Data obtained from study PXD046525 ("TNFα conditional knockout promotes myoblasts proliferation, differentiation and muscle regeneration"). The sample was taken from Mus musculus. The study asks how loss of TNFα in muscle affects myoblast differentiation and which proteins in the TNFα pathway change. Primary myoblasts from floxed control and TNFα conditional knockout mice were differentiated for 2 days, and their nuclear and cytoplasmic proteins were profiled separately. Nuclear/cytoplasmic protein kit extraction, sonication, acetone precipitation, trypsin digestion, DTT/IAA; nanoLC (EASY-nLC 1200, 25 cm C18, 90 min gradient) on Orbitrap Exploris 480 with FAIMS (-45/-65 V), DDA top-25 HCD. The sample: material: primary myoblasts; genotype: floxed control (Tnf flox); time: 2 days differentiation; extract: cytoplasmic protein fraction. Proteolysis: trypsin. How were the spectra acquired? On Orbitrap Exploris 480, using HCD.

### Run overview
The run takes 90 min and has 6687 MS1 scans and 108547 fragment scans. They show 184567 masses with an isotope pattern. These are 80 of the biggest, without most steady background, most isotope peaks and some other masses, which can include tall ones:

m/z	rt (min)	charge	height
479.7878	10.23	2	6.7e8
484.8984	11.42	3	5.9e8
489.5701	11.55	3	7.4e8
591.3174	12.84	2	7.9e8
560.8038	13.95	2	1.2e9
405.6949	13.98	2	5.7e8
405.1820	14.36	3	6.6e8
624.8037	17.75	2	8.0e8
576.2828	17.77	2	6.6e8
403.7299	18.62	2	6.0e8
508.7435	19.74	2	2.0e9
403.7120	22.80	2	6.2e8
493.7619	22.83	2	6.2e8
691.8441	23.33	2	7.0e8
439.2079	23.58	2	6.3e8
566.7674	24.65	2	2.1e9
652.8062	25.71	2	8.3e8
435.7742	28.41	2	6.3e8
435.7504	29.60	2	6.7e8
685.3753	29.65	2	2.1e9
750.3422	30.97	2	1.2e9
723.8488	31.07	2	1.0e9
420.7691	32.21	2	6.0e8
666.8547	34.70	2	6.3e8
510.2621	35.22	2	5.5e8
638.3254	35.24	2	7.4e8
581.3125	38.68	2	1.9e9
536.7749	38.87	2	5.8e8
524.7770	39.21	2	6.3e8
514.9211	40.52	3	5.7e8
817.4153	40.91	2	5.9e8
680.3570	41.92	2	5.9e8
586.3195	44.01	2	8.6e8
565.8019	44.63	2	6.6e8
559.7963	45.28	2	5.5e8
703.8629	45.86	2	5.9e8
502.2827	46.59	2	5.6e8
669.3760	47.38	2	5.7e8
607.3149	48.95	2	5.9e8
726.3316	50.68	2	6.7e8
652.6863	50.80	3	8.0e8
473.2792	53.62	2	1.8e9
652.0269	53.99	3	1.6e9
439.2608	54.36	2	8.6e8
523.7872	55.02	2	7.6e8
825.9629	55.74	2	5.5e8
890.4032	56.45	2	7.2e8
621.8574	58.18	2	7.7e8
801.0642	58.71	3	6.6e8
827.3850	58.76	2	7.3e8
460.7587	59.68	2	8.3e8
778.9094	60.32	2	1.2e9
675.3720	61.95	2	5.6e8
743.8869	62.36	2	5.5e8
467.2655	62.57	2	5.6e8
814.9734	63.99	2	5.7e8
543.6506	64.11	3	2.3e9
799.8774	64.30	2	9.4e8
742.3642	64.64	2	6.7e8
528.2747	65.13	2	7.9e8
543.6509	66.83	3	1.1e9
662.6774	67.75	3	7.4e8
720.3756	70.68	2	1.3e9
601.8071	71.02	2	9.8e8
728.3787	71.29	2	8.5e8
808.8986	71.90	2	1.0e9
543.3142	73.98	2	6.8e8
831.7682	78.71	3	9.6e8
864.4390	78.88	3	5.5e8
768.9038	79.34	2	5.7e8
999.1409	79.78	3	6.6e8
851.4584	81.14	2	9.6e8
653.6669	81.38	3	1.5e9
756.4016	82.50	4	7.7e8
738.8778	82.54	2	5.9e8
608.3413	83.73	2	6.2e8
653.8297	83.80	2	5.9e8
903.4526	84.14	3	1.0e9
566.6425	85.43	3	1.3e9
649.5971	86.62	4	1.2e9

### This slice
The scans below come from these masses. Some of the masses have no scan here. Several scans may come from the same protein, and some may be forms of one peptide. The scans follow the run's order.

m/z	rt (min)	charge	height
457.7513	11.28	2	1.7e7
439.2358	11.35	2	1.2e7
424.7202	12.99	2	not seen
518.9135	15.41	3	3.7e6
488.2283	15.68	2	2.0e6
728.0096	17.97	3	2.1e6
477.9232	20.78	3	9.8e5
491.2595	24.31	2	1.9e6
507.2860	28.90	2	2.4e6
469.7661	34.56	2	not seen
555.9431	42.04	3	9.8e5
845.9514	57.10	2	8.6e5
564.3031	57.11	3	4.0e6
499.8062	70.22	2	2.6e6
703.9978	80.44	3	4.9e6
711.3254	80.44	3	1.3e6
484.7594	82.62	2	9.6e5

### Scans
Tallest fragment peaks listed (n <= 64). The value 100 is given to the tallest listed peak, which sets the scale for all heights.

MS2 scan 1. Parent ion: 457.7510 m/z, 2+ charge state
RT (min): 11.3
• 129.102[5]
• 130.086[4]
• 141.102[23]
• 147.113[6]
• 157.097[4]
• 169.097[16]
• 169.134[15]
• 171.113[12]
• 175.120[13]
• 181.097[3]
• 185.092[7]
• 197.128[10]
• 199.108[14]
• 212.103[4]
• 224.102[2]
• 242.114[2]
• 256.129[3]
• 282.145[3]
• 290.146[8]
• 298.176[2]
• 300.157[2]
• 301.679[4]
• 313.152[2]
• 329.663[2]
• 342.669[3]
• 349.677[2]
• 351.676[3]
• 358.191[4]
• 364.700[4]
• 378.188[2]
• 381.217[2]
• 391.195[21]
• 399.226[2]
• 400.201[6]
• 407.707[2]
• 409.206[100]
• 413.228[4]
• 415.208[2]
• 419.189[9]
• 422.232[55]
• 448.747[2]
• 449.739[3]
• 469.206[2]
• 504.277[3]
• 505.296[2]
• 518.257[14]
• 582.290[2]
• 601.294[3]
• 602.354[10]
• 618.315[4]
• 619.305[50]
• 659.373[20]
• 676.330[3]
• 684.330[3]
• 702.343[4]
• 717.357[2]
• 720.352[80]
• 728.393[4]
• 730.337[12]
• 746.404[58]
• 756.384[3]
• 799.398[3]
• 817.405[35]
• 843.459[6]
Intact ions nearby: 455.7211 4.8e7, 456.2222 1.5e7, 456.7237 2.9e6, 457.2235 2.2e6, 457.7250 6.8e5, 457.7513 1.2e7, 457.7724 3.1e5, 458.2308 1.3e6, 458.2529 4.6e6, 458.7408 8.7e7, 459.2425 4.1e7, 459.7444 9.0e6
Likeliest peptide: APSGPSGTLK - 99%
Explained peaks:
m/z 129.102: y1-H2O
m/z 130.086: y1-NH3
m/z 141.102: a2
m/z 147.113: y1
m/z 169.097: b2
m/z 224.102: internal-PSG-H2O
m/z 242.114: internal-PSG
m/z 256.129: b3
m/z 301.679: y6^2
m/z 313.152: b4
m/z 364.700: y8-H2O^2
m/z 413.228: y9-H2O^2
m/z 422.232: y9^2
m/z 448.747: parent-H2O^2
m/z 505.296: y5
m/z 602.354: y6
m/z 659.373: y7
m/z 728.393: y8-H2O
m/z 746.404: y8
m/z 843.459: y9

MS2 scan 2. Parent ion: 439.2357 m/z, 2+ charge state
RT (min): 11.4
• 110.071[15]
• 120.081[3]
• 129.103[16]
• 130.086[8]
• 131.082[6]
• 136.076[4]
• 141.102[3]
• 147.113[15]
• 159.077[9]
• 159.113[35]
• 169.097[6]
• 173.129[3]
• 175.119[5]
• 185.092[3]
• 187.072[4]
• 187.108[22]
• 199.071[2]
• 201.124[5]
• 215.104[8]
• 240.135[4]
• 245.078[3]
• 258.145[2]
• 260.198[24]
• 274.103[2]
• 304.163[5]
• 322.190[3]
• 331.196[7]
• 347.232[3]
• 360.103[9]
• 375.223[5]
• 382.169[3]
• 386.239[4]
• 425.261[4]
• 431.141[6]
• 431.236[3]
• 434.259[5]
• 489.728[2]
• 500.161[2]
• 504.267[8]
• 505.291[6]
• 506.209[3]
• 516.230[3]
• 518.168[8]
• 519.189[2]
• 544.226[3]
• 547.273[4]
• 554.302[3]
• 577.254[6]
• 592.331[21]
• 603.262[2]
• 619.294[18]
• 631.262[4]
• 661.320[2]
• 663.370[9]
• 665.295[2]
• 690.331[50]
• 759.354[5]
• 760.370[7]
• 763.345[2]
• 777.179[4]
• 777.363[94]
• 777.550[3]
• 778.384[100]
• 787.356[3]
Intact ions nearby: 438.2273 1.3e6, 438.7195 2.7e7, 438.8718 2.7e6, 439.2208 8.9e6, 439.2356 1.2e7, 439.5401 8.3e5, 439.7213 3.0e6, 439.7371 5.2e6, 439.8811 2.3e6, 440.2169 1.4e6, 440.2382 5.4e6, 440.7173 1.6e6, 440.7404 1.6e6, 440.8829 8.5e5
Likeliest peptide: VN(+0.98)ASASSLK - 99%
Explained peaks:
m/z 129.103: y1-H2O
m/z 130.086: y1-NH3
m/z 147.113: y1
m/z 187.108: a2
m/z 215.104: b2
m/z 258.145: a3
m/z 260.198: y2
m/z 274.103: internal-N(+0.98)AS
m/z 347.232: y3
m/z 434.259: y4
m/z 505.291: y5
m/z 592.331: y6
m/z 663.370: y7
m/z 760.370: y8-H2O
m/z 778.384: y8

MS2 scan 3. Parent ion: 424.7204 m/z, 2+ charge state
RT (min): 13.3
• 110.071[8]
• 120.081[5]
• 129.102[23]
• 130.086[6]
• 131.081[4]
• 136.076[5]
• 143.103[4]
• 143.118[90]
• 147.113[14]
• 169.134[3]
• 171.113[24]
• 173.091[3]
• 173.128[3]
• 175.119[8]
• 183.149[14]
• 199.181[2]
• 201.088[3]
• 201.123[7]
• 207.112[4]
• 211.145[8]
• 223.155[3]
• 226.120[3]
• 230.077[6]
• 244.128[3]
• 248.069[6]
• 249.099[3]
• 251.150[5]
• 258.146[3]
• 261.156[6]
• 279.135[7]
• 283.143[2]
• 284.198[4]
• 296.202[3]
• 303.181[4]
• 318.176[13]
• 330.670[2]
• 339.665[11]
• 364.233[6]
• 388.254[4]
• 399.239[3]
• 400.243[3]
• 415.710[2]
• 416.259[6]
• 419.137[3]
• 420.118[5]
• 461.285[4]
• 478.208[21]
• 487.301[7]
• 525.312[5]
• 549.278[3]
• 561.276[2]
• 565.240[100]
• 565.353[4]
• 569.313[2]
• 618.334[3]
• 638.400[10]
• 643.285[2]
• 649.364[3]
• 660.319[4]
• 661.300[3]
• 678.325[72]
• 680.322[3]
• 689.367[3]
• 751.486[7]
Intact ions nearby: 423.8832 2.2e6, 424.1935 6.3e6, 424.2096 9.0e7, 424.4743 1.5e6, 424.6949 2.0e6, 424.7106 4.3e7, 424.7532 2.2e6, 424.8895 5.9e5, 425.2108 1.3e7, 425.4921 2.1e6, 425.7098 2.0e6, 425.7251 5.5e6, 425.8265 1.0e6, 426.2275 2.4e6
Likeliest peptide: GLISC(+57.02)GNK - 99%
Explained peaks:
m/z 129.102: y1-H2O
m/z 130.086: y1-NH3
m/z 143.118: a2
m/z 147.113: y1
m/z 171.113: b2
m/z 173.128: internal-IS-CO
m/z 201.123: internal-IS
m/z 244.128: y2-NH3
m/z 248.069: internal-SC(+57.02)
m/z 261.156: y2
m/z 284.198: b3
m/z 318.176: y3
m/z 339.665: y6^2
m/z 415.710: parent-H2O^2
m/z 419.137: internal-SC(+57.02)GN
m/z 478.208: y4
m/z 565.240: y5
m/z 660.319: y6-H2O
m/z 661.300: y6-NH3
m/z 678.325: y6

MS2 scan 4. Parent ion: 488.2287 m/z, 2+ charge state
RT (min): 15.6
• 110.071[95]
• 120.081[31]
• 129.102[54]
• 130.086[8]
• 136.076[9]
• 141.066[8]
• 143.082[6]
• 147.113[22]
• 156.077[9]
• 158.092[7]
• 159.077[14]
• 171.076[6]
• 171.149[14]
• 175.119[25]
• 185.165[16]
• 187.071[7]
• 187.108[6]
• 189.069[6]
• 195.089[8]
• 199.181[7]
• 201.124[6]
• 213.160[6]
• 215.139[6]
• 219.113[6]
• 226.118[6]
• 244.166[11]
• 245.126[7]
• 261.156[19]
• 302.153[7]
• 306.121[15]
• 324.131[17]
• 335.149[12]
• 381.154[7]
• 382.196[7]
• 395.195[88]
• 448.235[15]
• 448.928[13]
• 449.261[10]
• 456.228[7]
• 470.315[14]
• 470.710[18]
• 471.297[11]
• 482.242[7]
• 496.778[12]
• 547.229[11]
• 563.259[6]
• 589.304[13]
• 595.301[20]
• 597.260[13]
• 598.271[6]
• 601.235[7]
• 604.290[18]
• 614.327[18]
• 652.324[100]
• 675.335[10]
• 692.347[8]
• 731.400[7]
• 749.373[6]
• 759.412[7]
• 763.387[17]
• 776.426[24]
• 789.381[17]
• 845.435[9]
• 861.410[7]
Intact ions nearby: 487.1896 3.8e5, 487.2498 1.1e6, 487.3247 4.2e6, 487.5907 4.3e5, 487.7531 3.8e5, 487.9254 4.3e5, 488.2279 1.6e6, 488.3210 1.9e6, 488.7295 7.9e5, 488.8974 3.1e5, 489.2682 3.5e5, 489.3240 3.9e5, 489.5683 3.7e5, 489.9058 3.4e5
Likeliest peptide: GEHGFIGCR - 99%
Explained peaks:
m/z 110.071: imm. H
m/z 120.081: imm. F
m/z 158.092: y1-NH3
m/z 159.077: a2
m/z 175.119: y1
m/z 187.071: b2
m/z 195.089: internal-HG
m/z 306.121: b3-H2O
m/z 324.131: b3
m/z 335.149: y3
m/z 381.154: b4
m/z 395.195: y7^2
m/z 448.235: y4
m/z 595.301: y5
m/z 652.324: y6
m/z 789.381: y7

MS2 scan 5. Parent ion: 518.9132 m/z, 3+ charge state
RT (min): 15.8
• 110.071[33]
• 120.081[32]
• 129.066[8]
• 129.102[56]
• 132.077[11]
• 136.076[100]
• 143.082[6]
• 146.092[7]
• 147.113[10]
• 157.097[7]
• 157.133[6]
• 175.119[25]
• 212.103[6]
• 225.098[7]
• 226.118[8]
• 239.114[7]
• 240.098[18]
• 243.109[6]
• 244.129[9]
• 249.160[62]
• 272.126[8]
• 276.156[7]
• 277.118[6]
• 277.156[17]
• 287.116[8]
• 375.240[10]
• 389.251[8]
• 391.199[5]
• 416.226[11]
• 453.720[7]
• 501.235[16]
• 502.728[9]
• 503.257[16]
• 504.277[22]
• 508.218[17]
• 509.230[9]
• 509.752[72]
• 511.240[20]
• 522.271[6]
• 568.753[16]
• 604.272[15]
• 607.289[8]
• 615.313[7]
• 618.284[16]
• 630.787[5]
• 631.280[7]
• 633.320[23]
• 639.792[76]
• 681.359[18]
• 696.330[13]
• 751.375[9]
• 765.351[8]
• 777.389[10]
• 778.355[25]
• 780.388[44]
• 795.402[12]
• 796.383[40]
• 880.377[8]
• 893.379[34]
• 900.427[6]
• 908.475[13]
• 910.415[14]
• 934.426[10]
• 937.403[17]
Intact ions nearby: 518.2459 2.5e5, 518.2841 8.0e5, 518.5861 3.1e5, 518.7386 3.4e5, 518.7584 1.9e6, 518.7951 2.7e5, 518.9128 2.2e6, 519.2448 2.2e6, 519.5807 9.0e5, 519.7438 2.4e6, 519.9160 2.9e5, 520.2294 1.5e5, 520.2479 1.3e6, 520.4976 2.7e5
Likeliest peptide: YLAADKDGNVTCER - 99%
Explained peaks:
m/z 136.076: imm. Y
m/z 175.119: y1
m/z 249.160: a2
m/z 277.156: b2
m/z 502.728: y9-NH3^2
m/z 508.218: y4
m/z 511.240: y9^2
m/z 568.753: y10^2
m/z 604.272: y11^2
m/z 607.289: y5
m/z 630.787: y12-H2O^2
m/z 631.280: y12-NH3^2
m/z 639.792: y12^2
m/z 696.330: y13^2
m/z 778.355: y7
m/z 893.379: y8

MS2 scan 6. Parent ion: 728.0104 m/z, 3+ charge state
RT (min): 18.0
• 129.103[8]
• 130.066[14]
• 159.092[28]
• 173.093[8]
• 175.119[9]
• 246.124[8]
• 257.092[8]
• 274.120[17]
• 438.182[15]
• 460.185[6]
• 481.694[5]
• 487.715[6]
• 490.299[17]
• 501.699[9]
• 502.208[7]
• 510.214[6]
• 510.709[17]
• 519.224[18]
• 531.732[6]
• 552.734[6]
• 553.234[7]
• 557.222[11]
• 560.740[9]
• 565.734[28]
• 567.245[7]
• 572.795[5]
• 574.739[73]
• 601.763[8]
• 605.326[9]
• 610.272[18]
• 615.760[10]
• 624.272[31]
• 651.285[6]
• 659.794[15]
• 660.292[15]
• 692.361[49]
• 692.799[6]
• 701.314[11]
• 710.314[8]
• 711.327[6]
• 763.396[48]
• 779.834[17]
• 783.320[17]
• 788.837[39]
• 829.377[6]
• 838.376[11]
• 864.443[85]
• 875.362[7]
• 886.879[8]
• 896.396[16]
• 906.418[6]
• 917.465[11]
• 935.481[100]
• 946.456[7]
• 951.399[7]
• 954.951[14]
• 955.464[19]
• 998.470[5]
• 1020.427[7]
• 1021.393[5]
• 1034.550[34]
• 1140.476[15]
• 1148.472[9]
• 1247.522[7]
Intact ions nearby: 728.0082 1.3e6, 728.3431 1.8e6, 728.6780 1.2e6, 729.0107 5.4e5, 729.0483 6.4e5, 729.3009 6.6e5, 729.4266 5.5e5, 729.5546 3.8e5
Likeliest peptide: WSPHHNC(+57.02)TQVATASDTTLR - 99%
Explained peaks:
m/z 159.092: imm. W
m/z 173.093: internal-AT
m/z 175.119: y1
m/z 246.124: a2
m/z 274.120: b2
m/z 460.185: b7^2
m/z 490.299: y4
m/z 501.699: b8-H2O^2
m/z 510.709: b8^2
m/z 565.734: b9-H2O^2
m/z 574.739: b9^2
m/z 605.326: y5
m/z 615.760: b10-NH3^2
m/z 624.272: b10^2
m/z 651.285: b11-NH3^2
m/z 659.794: b11^2
m/z 660.292: b11^2 isotope
m/z 692.361: y6
m/z 701.314: b12-H2O^2
m/z 710.314: b12^2
m/z 763.396: y7
m/z 829.377: y15-NH3^2
m/z 864.443: y8
m/z 906.418: y16^2
m/z 917.465: y9-H2O
m/z 935.481: y9
m/z 954.951: y17^2
m/z 998.470: y18^2
m/z 1034.550: y10
m/z 1148.472: b9

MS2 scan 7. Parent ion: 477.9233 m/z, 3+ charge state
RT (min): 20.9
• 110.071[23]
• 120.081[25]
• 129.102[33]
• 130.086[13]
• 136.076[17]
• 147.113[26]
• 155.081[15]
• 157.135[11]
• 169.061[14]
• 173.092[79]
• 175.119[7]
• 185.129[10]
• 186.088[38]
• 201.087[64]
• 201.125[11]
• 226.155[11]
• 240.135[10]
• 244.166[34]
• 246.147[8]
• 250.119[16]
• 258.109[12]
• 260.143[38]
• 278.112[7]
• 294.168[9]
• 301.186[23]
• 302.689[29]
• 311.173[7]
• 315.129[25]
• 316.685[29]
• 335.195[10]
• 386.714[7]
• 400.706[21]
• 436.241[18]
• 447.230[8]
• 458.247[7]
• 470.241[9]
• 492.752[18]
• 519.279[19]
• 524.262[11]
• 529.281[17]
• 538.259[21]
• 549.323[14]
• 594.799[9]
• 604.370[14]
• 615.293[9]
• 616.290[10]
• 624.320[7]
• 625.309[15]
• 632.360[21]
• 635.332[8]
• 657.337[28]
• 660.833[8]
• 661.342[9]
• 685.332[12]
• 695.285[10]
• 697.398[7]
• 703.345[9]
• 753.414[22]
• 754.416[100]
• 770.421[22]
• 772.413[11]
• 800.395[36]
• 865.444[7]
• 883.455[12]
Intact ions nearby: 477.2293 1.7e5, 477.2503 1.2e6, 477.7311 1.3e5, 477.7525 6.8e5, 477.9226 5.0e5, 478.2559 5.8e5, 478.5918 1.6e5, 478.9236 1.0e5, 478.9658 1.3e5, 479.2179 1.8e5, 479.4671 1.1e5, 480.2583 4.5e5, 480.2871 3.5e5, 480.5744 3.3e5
Likeliest peptide: HRPQLPEGC(+57.02)LPK - 99%
Explained peaks:
m/z 110.071: imm. H
m/z 129.102: y1-H2O
m/z 130.086: y1-NH3
m/z 147.113: y1
m/z 226.155: y2-H2O
m/z 244.166: y2
m/z 260.143: b4^2
m/z 294.168: b2
m/z 316.685: b5^2
m/z 400.706: y7^2
m/z 458.247: b8^2
m/z 519.279: b4
m/z 538.259: b9^2
m/z 594.799: b10^2
m/z 604.370: a5
m/z 632.360: b5
m/z 685.332: y6-H2O
m/z 703.345: y6
m/z 800.395: y7

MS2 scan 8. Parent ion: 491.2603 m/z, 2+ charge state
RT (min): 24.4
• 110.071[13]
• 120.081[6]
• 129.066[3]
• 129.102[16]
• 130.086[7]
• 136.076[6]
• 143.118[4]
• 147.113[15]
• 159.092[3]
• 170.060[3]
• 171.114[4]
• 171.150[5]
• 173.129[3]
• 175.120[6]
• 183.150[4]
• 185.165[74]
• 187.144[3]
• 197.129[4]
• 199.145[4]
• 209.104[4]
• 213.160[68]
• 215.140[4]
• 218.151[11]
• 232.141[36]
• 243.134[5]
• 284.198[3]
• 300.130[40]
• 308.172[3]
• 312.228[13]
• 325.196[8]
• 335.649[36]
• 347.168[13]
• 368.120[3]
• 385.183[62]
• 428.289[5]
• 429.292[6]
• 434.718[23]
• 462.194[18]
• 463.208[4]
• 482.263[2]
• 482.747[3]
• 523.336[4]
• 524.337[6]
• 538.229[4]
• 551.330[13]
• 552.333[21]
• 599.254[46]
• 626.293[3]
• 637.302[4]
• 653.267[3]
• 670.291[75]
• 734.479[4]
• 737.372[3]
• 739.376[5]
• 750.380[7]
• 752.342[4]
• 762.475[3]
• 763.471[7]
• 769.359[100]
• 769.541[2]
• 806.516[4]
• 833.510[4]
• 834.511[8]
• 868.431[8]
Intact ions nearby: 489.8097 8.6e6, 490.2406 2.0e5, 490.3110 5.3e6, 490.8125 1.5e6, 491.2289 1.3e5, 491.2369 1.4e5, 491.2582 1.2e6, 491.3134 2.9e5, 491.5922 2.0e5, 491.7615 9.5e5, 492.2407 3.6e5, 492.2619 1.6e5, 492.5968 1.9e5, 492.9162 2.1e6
Likeliest peptide: LVVAHDDGR - 99%
Explained peaks:
m/z 110.071: imm. H
m/z 143.118: internal-VA-CO
m/z 171.114: internal-VA
m/z 171.150: internal-VV-CO
m/z 175.120: y1
m/z 185.165: a2
m/z 199.145: internal-VV
m/z 209.104: internal-AH
m/z 213.160: b2
m/z 232.141: y2
m/z 300.130: y5^2
m/z 308.172: internal-VAH
m/z 312.228: b3
m/z 335.649: y6^2
m/z 347.168: y3
m/z 368.120: internal-HDD
m/z 385.183: y7^2
m/z 434.718: y8^2
m/z 462.194: y4
m/z 482.747: parent-NH3^2
m/z 599.254: y5
m/z 653.267: y6-NH3
m/z 670.291: y6
m/z 750.380: b7
m/z 769.359: y7
m/z 868.431: y8

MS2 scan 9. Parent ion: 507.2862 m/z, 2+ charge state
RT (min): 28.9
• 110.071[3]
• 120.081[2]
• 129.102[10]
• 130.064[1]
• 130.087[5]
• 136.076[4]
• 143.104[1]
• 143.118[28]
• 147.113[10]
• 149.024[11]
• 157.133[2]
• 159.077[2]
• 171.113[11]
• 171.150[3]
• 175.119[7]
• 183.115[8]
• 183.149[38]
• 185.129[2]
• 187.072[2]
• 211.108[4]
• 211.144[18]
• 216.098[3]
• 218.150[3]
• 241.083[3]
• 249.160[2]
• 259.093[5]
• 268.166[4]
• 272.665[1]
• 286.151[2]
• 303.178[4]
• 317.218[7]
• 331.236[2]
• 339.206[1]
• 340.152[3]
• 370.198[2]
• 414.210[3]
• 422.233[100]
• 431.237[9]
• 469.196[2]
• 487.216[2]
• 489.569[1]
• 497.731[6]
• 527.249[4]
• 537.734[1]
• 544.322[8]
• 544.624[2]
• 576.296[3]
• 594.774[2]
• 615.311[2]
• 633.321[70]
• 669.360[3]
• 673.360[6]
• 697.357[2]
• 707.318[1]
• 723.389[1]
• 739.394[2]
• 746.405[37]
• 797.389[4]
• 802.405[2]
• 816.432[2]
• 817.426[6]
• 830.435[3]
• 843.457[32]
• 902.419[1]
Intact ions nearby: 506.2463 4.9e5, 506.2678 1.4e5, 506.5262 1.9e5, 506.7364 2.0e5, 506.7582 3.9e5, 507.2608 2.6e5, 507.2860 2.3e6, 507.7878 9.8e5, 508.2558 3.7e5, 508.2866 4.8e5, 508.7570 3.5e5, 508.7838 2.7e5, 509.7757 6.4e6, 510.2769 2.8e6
Likeliest peptide: AVPLGGSDGLK - 99%
Explained peaks:
m/z 129.102: y1-H2O
m/z 130.087: y1-NH3
m/z 143.118: a2
m/z 147.113: y1
m/z 171.113: b2
m/z 183.149: internal-PL-CO
m/z 211.144: internal-PL
m/z 268.166: b3
m/z 317.218: y3
m/z 422.233: y9^2
m/z 527.249: internal-PLGGSD
m/z 576.296: y6
m/z 615.311: y7-H2O
m/z 633.321: y7
m/z 669.360: a8
m/z 697.357: b8
m/z 746.405: y8
m/z 843.457: y9

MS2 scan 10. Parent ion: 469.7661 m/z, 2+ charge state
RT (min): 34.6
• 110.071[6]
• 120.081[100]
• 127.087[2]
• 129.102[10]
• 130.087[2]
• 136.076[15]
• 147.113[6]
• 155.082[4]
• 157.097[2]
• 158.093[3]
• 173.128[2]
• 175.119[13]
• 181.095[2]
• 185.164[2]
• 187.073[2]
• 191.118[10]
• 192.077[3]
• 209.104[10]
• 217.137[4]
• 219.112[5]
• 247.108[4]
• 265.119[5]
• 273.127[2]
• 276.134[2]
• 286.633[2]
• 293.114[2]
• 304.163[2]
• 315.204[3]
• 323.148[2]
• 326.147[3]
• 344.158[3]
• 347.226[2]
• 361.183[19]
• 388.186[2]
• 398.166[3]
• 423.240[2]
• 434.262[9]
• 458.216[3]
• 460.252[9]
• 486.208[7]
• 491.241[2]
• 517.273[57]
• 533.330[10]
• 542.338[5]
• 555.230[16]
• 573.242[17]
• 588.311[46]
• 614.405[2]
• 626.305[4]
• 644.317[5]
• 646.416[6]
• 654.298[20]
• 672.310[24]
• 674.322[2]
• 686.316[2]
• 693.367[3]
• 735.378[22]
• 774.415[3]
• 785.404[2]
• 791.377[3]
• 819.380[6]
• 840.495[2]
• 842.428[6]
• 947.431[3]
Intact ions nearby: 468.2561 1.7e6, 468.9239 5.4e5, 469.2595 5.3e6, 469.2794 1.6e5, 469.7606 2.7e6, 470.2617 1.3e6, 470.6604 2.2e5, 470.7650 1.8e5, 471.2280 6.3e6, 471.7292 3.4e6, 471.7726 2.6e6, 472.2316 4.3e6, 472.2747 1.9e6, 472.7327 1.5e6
Likeliest peptide: EYIVSSLK - 90%
Explained peaks:
m/z 129.102: y1-H2O
m/z 130.087: y1-NH3
m/z 136.076: imm. Y
m/z 147.113: y1
m/z 265.119: a2
m/z 293.114: b2
m/z 347.226: y3
m/z 388.186: b3-H2O
m/z 434.262: y4
m/z 533.330: y5
m/z 646.416: y6

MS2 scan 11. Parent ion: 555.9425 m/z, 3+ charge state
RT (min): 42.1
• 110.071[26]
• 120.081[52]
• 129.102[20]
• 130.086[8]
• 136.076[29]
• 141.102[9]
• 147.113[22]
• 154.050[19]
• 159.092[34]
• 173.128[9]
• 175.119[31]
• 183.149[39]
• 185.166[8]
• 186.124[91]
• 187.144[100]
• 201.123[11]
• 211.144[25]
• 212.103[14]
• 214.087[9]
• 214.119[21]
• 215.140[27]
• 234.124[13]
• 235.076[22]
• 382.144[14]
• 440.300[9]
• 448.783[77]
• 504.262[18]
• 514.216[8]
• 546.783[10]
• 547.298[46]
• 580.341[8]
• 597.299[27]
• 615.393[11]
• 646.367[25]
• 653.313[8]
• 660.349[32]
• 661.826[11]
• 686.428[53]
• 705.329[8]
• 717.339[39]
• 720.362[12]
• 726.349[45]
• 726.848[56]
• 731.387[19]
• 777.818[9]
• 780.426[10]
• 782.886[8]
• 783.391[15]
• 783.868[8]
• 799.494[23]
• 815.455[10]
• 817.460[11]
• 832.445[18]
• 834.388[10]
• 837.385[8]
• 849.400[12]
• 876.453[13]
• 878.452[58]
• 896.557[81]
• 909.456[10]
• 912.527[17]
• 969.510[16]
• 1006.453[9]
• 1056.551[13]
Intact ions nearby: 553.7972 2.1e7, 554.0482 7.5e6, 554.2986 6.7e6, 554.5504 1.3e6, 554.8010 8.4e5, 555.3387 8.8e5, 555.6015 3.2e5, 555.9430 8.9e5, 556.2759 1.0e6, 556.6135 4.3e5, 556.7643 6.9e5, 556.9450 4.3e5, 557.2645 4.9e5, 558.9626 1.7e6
Likeliest peptide: TLEEHSHWVWSVR - 99%
Explained peaks:
m/z 110.071: imm. H
m/z 159.092: imm. W
m/z 175.119: y1
m/z 187.144: a2
m/z 215.140: b2
m/z 547.298: y4
m/z 597.299: y9^2
m/z 646.367: y5
m/z 653.313: b10^2
m/z 661.826: y10^2
m/z 717.339: y11-H2O^2
m/z 726.349: y11^2
m/z 726.848: y11^2 isotope
m/z 782.886: y12^2
m/z 783.391: y12^2 isotope
m/z 832.445: y6
m/z 834.388: b7
m/z 969.510: y7
m/z 1056.551: y8

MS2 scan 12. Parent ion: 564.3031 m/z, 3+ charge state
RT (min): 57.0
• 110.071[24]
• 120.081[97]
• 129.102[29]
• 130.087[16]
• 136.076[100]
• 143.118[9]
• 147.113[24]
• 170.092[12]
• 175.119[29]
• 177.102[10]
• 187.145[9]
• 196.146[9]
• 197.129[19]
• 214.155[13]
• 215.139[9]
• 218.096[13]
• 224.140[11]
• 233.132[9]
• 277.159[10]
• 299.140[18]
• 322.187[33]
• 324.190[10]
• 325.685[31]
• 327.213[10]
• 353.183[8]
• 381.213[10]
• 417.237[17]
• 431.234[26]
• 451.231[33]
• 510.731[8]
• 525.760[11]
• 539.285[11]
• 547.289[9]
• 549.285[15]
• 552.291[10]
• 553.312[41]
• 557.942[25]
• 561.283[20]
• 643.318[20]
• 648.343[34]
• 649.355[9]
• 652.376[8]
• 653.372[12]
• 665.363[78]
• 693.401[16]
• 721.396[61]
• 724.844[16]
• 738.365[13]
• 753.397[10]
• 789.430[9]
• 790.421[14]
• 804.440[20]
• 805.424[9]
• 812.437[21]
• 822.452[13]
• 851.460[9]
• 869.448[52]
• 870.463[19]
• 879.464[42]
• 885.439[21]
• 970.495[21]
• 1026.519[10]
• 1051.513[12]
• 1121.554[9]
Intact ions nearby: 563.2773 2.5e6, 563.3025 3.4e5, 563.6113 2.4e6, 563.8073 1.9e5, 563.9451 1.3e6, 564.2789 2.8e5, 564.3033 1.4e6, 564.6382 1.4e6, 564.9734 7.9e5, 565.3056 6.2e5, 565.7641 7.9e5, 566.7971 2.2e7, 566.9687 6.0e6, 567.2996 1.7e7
Likeliest peptide: VARPEPATGFTLEFR - 99%
Explained peaks:
m/z 120.081: imm. F
m/z 143.118: a2
m/z 175.119: y1
m/z 187.145: internal-TL-CO
m/z 197.129: internal-TL-H2O
m/z 215.139: internal-TL
m/z 277.159: b5^2
m/z 322.187: y2
m/z 325.685: b6^2
m/z 327.213: b3
m/z 431.234: b9-H2O^2
m/z 451.231: y3
m/z 547.289: y4-NH3
m/z 553.312: b5
m/z 561.283: y10-NH3^2
m/z 648.343: y5-NH3
m/z 665.363: y5
m/z 693.401: a7
m/z 721.396: b7
m/z 804.440: b8-H2O
m/z 805.424: b8-NH3
m/z 812.437: y6
m/z 822.452: b8
m/z 869.448: y7
m/z 879.464: b9
m/z 970.495: y8
m/z 1026.519: b10
m/z 1121.554: y10-NH3

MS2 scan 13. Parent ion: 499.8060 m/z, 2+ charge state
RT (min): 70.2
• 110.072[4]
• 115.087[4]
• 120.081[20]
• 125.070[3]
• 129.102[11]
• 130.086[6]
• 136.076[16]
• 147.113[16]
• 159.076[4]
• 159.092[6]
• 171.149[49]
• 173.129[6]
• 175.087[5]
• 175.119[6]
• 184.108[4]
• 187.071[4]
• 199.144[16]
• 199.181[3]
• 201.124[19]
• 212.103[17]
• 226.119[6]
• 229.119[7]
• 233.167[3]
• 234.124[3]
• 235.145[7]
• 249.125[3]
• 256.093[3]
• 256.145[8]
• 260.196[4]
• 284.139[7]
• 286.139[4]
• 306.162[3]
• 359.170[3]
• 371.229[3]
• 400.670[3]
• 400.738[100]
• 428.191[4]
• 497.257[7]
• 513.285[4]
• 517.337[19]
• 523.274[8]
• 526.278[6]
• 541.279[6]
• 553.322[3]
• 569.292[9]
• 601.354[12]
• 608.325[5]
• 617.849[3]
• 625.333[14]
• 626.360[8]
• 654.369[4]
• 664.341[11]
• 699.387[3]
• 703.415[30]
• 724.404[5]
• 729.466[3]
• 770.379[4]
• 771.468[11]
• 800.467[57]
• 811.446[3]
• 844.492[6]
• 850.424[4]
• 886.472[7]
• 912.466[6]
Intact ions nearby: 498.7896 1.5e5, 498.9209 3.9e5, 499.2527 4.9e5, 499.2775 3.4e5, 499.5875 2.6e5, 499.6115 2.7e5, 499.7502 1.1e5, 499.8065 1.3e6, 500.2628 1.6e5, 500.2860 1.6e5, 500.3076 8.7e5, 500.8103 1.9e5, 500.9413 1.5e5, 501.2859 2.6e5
Likeliest peptide: VVPWGSILK - 98%
Explained peaks:
m/z 129.102: y1-H2O
m/z 130.086: y1-NH3
m/z 147.113: y1
m/z 159.092: imm. W
m/z 171.149: a2
m/z 173.129: internal-SI-CO
m/z 199.144: b2
m/z 201.124: internal-SI
m/z 256.145: internal-PW-CO
m/z 260.196: y2
m/z 284.139: internal-PW
m/z 371.229: internal-GSIL
m/z 400.738: y7^2
m/z 428.191: internal-PWGS
m/z 517.337: y5
m/z 541.279: internal-PWGSI
m/z 608.325: b6-H2O
m/z 703.415: y6
m/z 800.467: y7

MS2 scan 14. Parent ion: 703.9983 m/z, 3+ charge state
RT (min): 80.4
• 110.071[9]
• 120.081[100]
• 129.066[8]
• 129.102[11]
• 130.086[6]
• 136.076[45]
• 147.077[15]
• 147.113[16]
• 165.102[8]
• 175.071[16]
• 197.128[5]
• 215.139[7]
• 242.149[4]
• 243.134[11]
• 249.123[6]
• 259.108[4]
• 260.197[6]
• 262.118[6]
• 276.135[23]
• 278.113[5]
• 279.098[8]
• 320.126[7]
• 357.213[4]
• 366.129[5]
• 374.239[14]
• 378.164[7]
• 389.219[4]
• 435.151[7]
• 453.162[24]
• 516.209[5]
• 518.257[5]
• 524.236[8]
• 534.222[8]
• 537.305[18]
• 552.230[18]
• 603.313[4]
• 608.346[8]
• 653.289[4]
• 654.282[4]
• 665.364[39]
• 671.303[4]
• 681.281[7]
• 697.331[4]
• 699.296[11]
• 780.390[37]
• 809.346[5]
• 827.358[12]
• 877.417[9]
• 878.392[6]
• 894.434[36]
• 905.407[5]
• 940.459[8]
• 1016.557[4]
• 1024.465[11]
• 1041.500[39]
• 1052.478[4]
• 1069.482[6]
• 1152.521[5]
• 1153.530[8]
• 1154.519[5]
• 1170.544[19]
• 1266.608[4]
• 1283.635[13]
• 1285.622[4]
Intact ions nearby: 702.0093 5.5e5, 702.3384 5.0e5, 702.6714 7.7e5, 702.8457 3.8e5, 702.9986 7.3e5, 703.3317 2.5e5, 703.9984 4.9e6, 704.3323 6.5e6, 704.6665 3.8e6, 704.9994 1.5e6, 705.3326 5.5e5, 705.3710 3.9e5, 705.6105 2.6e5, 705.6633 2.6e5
Likeliest peptide: SSYDVFQLEFNDGAYNIK - 99%
Explained peaks:
m/z 120.081: imm. F
m/z 129.066: internal-GA
m/z 129.102: y1-H2O
m/z 130.086: y1-NH3
m/z 136.076: imm. Y
m/z 147.077: a2
m/z 147.113: y1
m/z 175.071: b2
m/z 215.139: internal-LE-CO
m/z 242.149: internal-QL
m/z 243.134: internal-LE
m/z 260.197: y2
m/z 262.118: internal-FN
m/z 276.135: internal-FQ
m/z 278.113: internal-YN
m/z 279.098: internal-YD
m/z 320.126: b3-H2O
m/z 357.213: y3-NH3
m/z 366.129: internal-SYD
m/z 374.239: y3
m/z 378.164: internal-YDV
m/z 389.219: internal-FQL
m/z 435.151: b4-H2O
m/z 453.162: b4
m/z 524.236: a5
m/z 534.222: b5-H2O
m/z 537.305: y4
m/z 552.230: b5
m/z 608.346: y5
m/z 665.364: y6
m/z 671.303: a6
m/z 681.281: b6-H2O
m/z 699.296: b6
m/z 780.390: y7
m/z 809.346: b7-H2O
m/z 827.358: b7
m/z 877.417: y8-NH3
m/z 894.434: y8
m/z 1024.465: y9-NH3
m/z 1041.500: y9
m/z 1069.482: b9
m/z 1152.521: y10-H2O
m/z 1153.530: y10-NH3
m/z 1170.544: y10
m/z 1266.608: y11-NH3
m/z 1283.635: y11

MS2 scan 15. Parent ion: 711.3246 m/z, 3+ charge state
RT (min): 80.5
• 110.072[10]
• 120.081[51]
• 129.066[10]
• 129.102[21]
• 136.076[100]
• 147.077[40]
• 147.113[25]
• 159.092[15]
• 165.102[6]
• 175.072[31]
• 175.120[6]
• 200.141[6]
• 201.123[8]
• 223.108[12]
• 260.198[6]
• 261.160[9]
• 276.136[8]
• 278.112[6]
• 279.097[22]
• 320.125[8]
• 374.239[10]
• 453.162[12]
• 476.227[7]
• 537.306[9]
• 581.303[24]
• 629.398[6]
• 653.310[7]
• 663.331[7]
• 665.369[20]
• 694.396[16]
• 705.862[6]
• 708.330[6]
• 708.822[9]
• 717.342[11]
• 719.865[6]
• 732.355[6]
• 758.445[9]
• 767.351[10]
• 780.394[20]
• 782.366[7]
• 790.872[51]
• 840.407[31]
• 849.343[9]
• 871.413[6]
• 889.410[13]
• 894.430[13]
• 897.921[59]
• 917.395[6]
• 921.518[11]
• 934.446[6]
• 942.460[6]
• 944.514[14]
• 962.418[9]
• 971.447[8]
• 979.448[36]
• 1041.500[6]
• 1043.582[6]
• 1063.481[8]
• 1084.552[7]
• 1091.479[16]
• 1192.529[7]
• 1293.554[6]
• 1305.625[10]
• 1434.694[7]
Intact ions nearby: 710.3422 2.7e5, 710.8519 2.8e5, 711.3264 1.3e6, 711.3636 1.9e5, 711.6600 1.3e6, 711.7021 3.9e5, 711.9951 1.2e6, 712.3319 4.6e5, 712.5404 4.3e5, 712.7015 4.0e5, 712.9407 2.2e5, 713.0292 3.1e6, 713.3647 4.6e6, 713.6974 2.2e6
Against scan 14, this peptide measures about 21.98 Da heavier. Recurring here: scan 14's y1, y2, y3, y4, y6, y7, y8 and y9. Moved by the same mass: that scan's b9 to 1091.479, y10 to 1192.529, y11 to 1305.625.
Likeliest peptide: SSYDVFQLEFNDGAYNIK and a sodium ion in place of a proton (+21.982 Da), position not fixed by the fragments - 90%
Explained peaks:
m/z 120.081: imm. F
m/z 129.066: internal-GA
m/z 129.102: y1-H2O
m/z 136.076: imm. Y
m/z 147.077: a2
m/z 147.113: y1
m/z 175.072: b2
m/z 260.198: y2
m/z 276.136: internal-FQ
m/z 278.112: internal-YN
m/z 279.097: internal-YD
m/z 320.125: b3-H2O
m/z 374.239: y3
m/z 453.162: b4
m/z 537.306: y4
m/z 653.310: y11^2
m/z 665.369: y6
m/z 708.330: y12-H2O^2
m/z 708.822: y12-NH3^2
m/z 717.342: y12^2
m/z 780.394: y7
m/z 782.366: y13-NH3^2
m/z 790.872: y13^2
m/z 840.407: y14^2
m/z 889.410: y15-NH3^2
m/z 894.430: y8
m/z 897.921: y15^2
m/z 979.448: y16^2
m/z 1041.500: y9
m/z 1091.479: b9
m/z 1192.529: y10
m/z 1305.625: y11

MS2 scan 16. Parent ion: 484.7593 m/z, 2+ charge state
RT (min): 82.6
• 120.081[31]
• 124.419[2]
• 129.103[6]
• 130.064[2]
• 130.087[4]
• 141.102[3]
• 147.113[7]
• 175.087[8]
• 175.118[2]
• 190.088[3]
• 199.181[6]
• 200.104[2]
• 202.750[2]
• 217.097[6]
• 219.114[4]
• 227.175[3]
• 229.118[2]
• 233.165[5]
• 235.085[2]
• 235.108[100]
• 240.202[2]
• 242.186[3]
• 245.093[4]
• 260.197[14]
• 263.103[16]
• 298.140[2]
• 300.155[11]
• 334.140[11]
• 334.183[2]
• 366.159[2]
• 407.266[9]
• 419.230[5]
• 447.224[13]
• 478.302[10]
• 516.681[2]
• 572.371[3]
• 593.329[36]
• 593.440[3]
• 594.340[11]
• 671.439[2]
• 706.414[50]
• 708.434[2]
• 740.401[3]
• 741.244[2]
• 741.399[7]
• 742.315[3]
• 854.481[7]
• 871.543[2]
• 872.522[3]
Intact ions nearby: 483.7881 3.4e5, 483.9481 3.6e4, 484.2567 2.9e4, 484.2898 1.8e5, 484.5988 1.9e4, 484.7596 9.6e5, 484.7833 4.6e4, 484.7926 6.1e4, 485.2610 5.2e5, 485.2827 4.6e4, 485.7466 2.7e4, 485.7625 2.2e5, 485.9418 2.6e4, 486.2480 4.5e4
Likeliest peptide: DFIDAFLK - 99%
Explained peaks:
m/z 120.081: imm. F
m/z 129.103: y1-H2O
m/z 130.087: y1-NH3
m/z 147.113: y1
m/z 219.114: internal-AF
m/z 229.118: internal-ID
m/z 235.108: a2
m/z 242.186: y2-H2O
m/z 245.093: b2-H2O
m/z 260.197: y2
m/z 263.103: b2
m/z 300.155: internal-IDA
m/z 334.140: internal-DAF
m/z 407.266: y3
m/z 447.224: internal-FIDA
m/z 478.302: y4
m/z 593.329: y5
m/z 706.414: y6

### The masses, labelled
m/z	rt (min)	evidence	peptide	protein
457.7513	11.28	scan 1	APSGPSGTLK	Fscn1
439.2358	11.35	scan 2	VN(+0.98)ASASSLK	Fscn1
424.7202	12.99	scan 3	GLISC(+57.02)GNK	Fscn1
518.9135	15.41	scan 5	YLAADKDGNVTCER	Fscn1
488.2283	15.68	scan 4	GEHGFIGCR	Fscn1
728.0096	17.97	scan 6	WSPHHNC(+57.02)TQVATASDTTLR	Eipr1
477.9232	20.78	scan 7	HRPQLPEGC(+57.02)LPK	Mrps18a
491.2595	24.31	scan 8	LVVAHDDGR	Fscn1
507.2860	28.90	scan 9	AVPLGGSDGLK	Ankle2
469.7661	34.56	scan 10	EYIVSSLK	Slc17a5
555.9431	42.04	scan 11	TLEEHSHWVWSVR	Eipr1
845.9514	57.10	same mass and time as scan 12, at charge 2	VARPEPATGFTLEFR	Fscn1
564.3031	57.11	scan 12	VARPEPATGFTLEFR	Fscn1
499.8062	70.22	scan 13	VVPWGSILK	Slc17a5
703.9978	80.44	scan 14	SSYDVFQLEFNDGAYNIK	Fscn1
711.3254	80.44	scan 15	SSYDVFQLEFNDGAYNIK, carrying a sodium ion in place of a proton (+21.982 Da) at an undetermined site	Fscn1
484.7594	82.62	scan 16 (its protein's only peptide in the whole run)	DFIDAFLK	Cyp2j6 (rests on one peptide)

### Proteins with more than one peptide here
- Scans 1, 2, 3, 4, 5, 8, 12, 14 and 15: 8 peptides of Fascin (Fscn1, Q61553). These scans cover residues 15-22, 33-41, 69-82, 92-100, 203-217, 232-241, 390-398 and 409-426 of its 493 residues.
- Scans 6 and 11: 2 peptides of EARP and GARP complex-interacting protein 1 (Eipr1, Q8K0G5). These scans cover residues 192-210 and 267-279 of its 386 residues.
- Scans 10 and 13: 2 peptides of Sialin (Slc17a5, Q8BN82). These scans cover residues 264-271 and 279-287 of its 495 residues.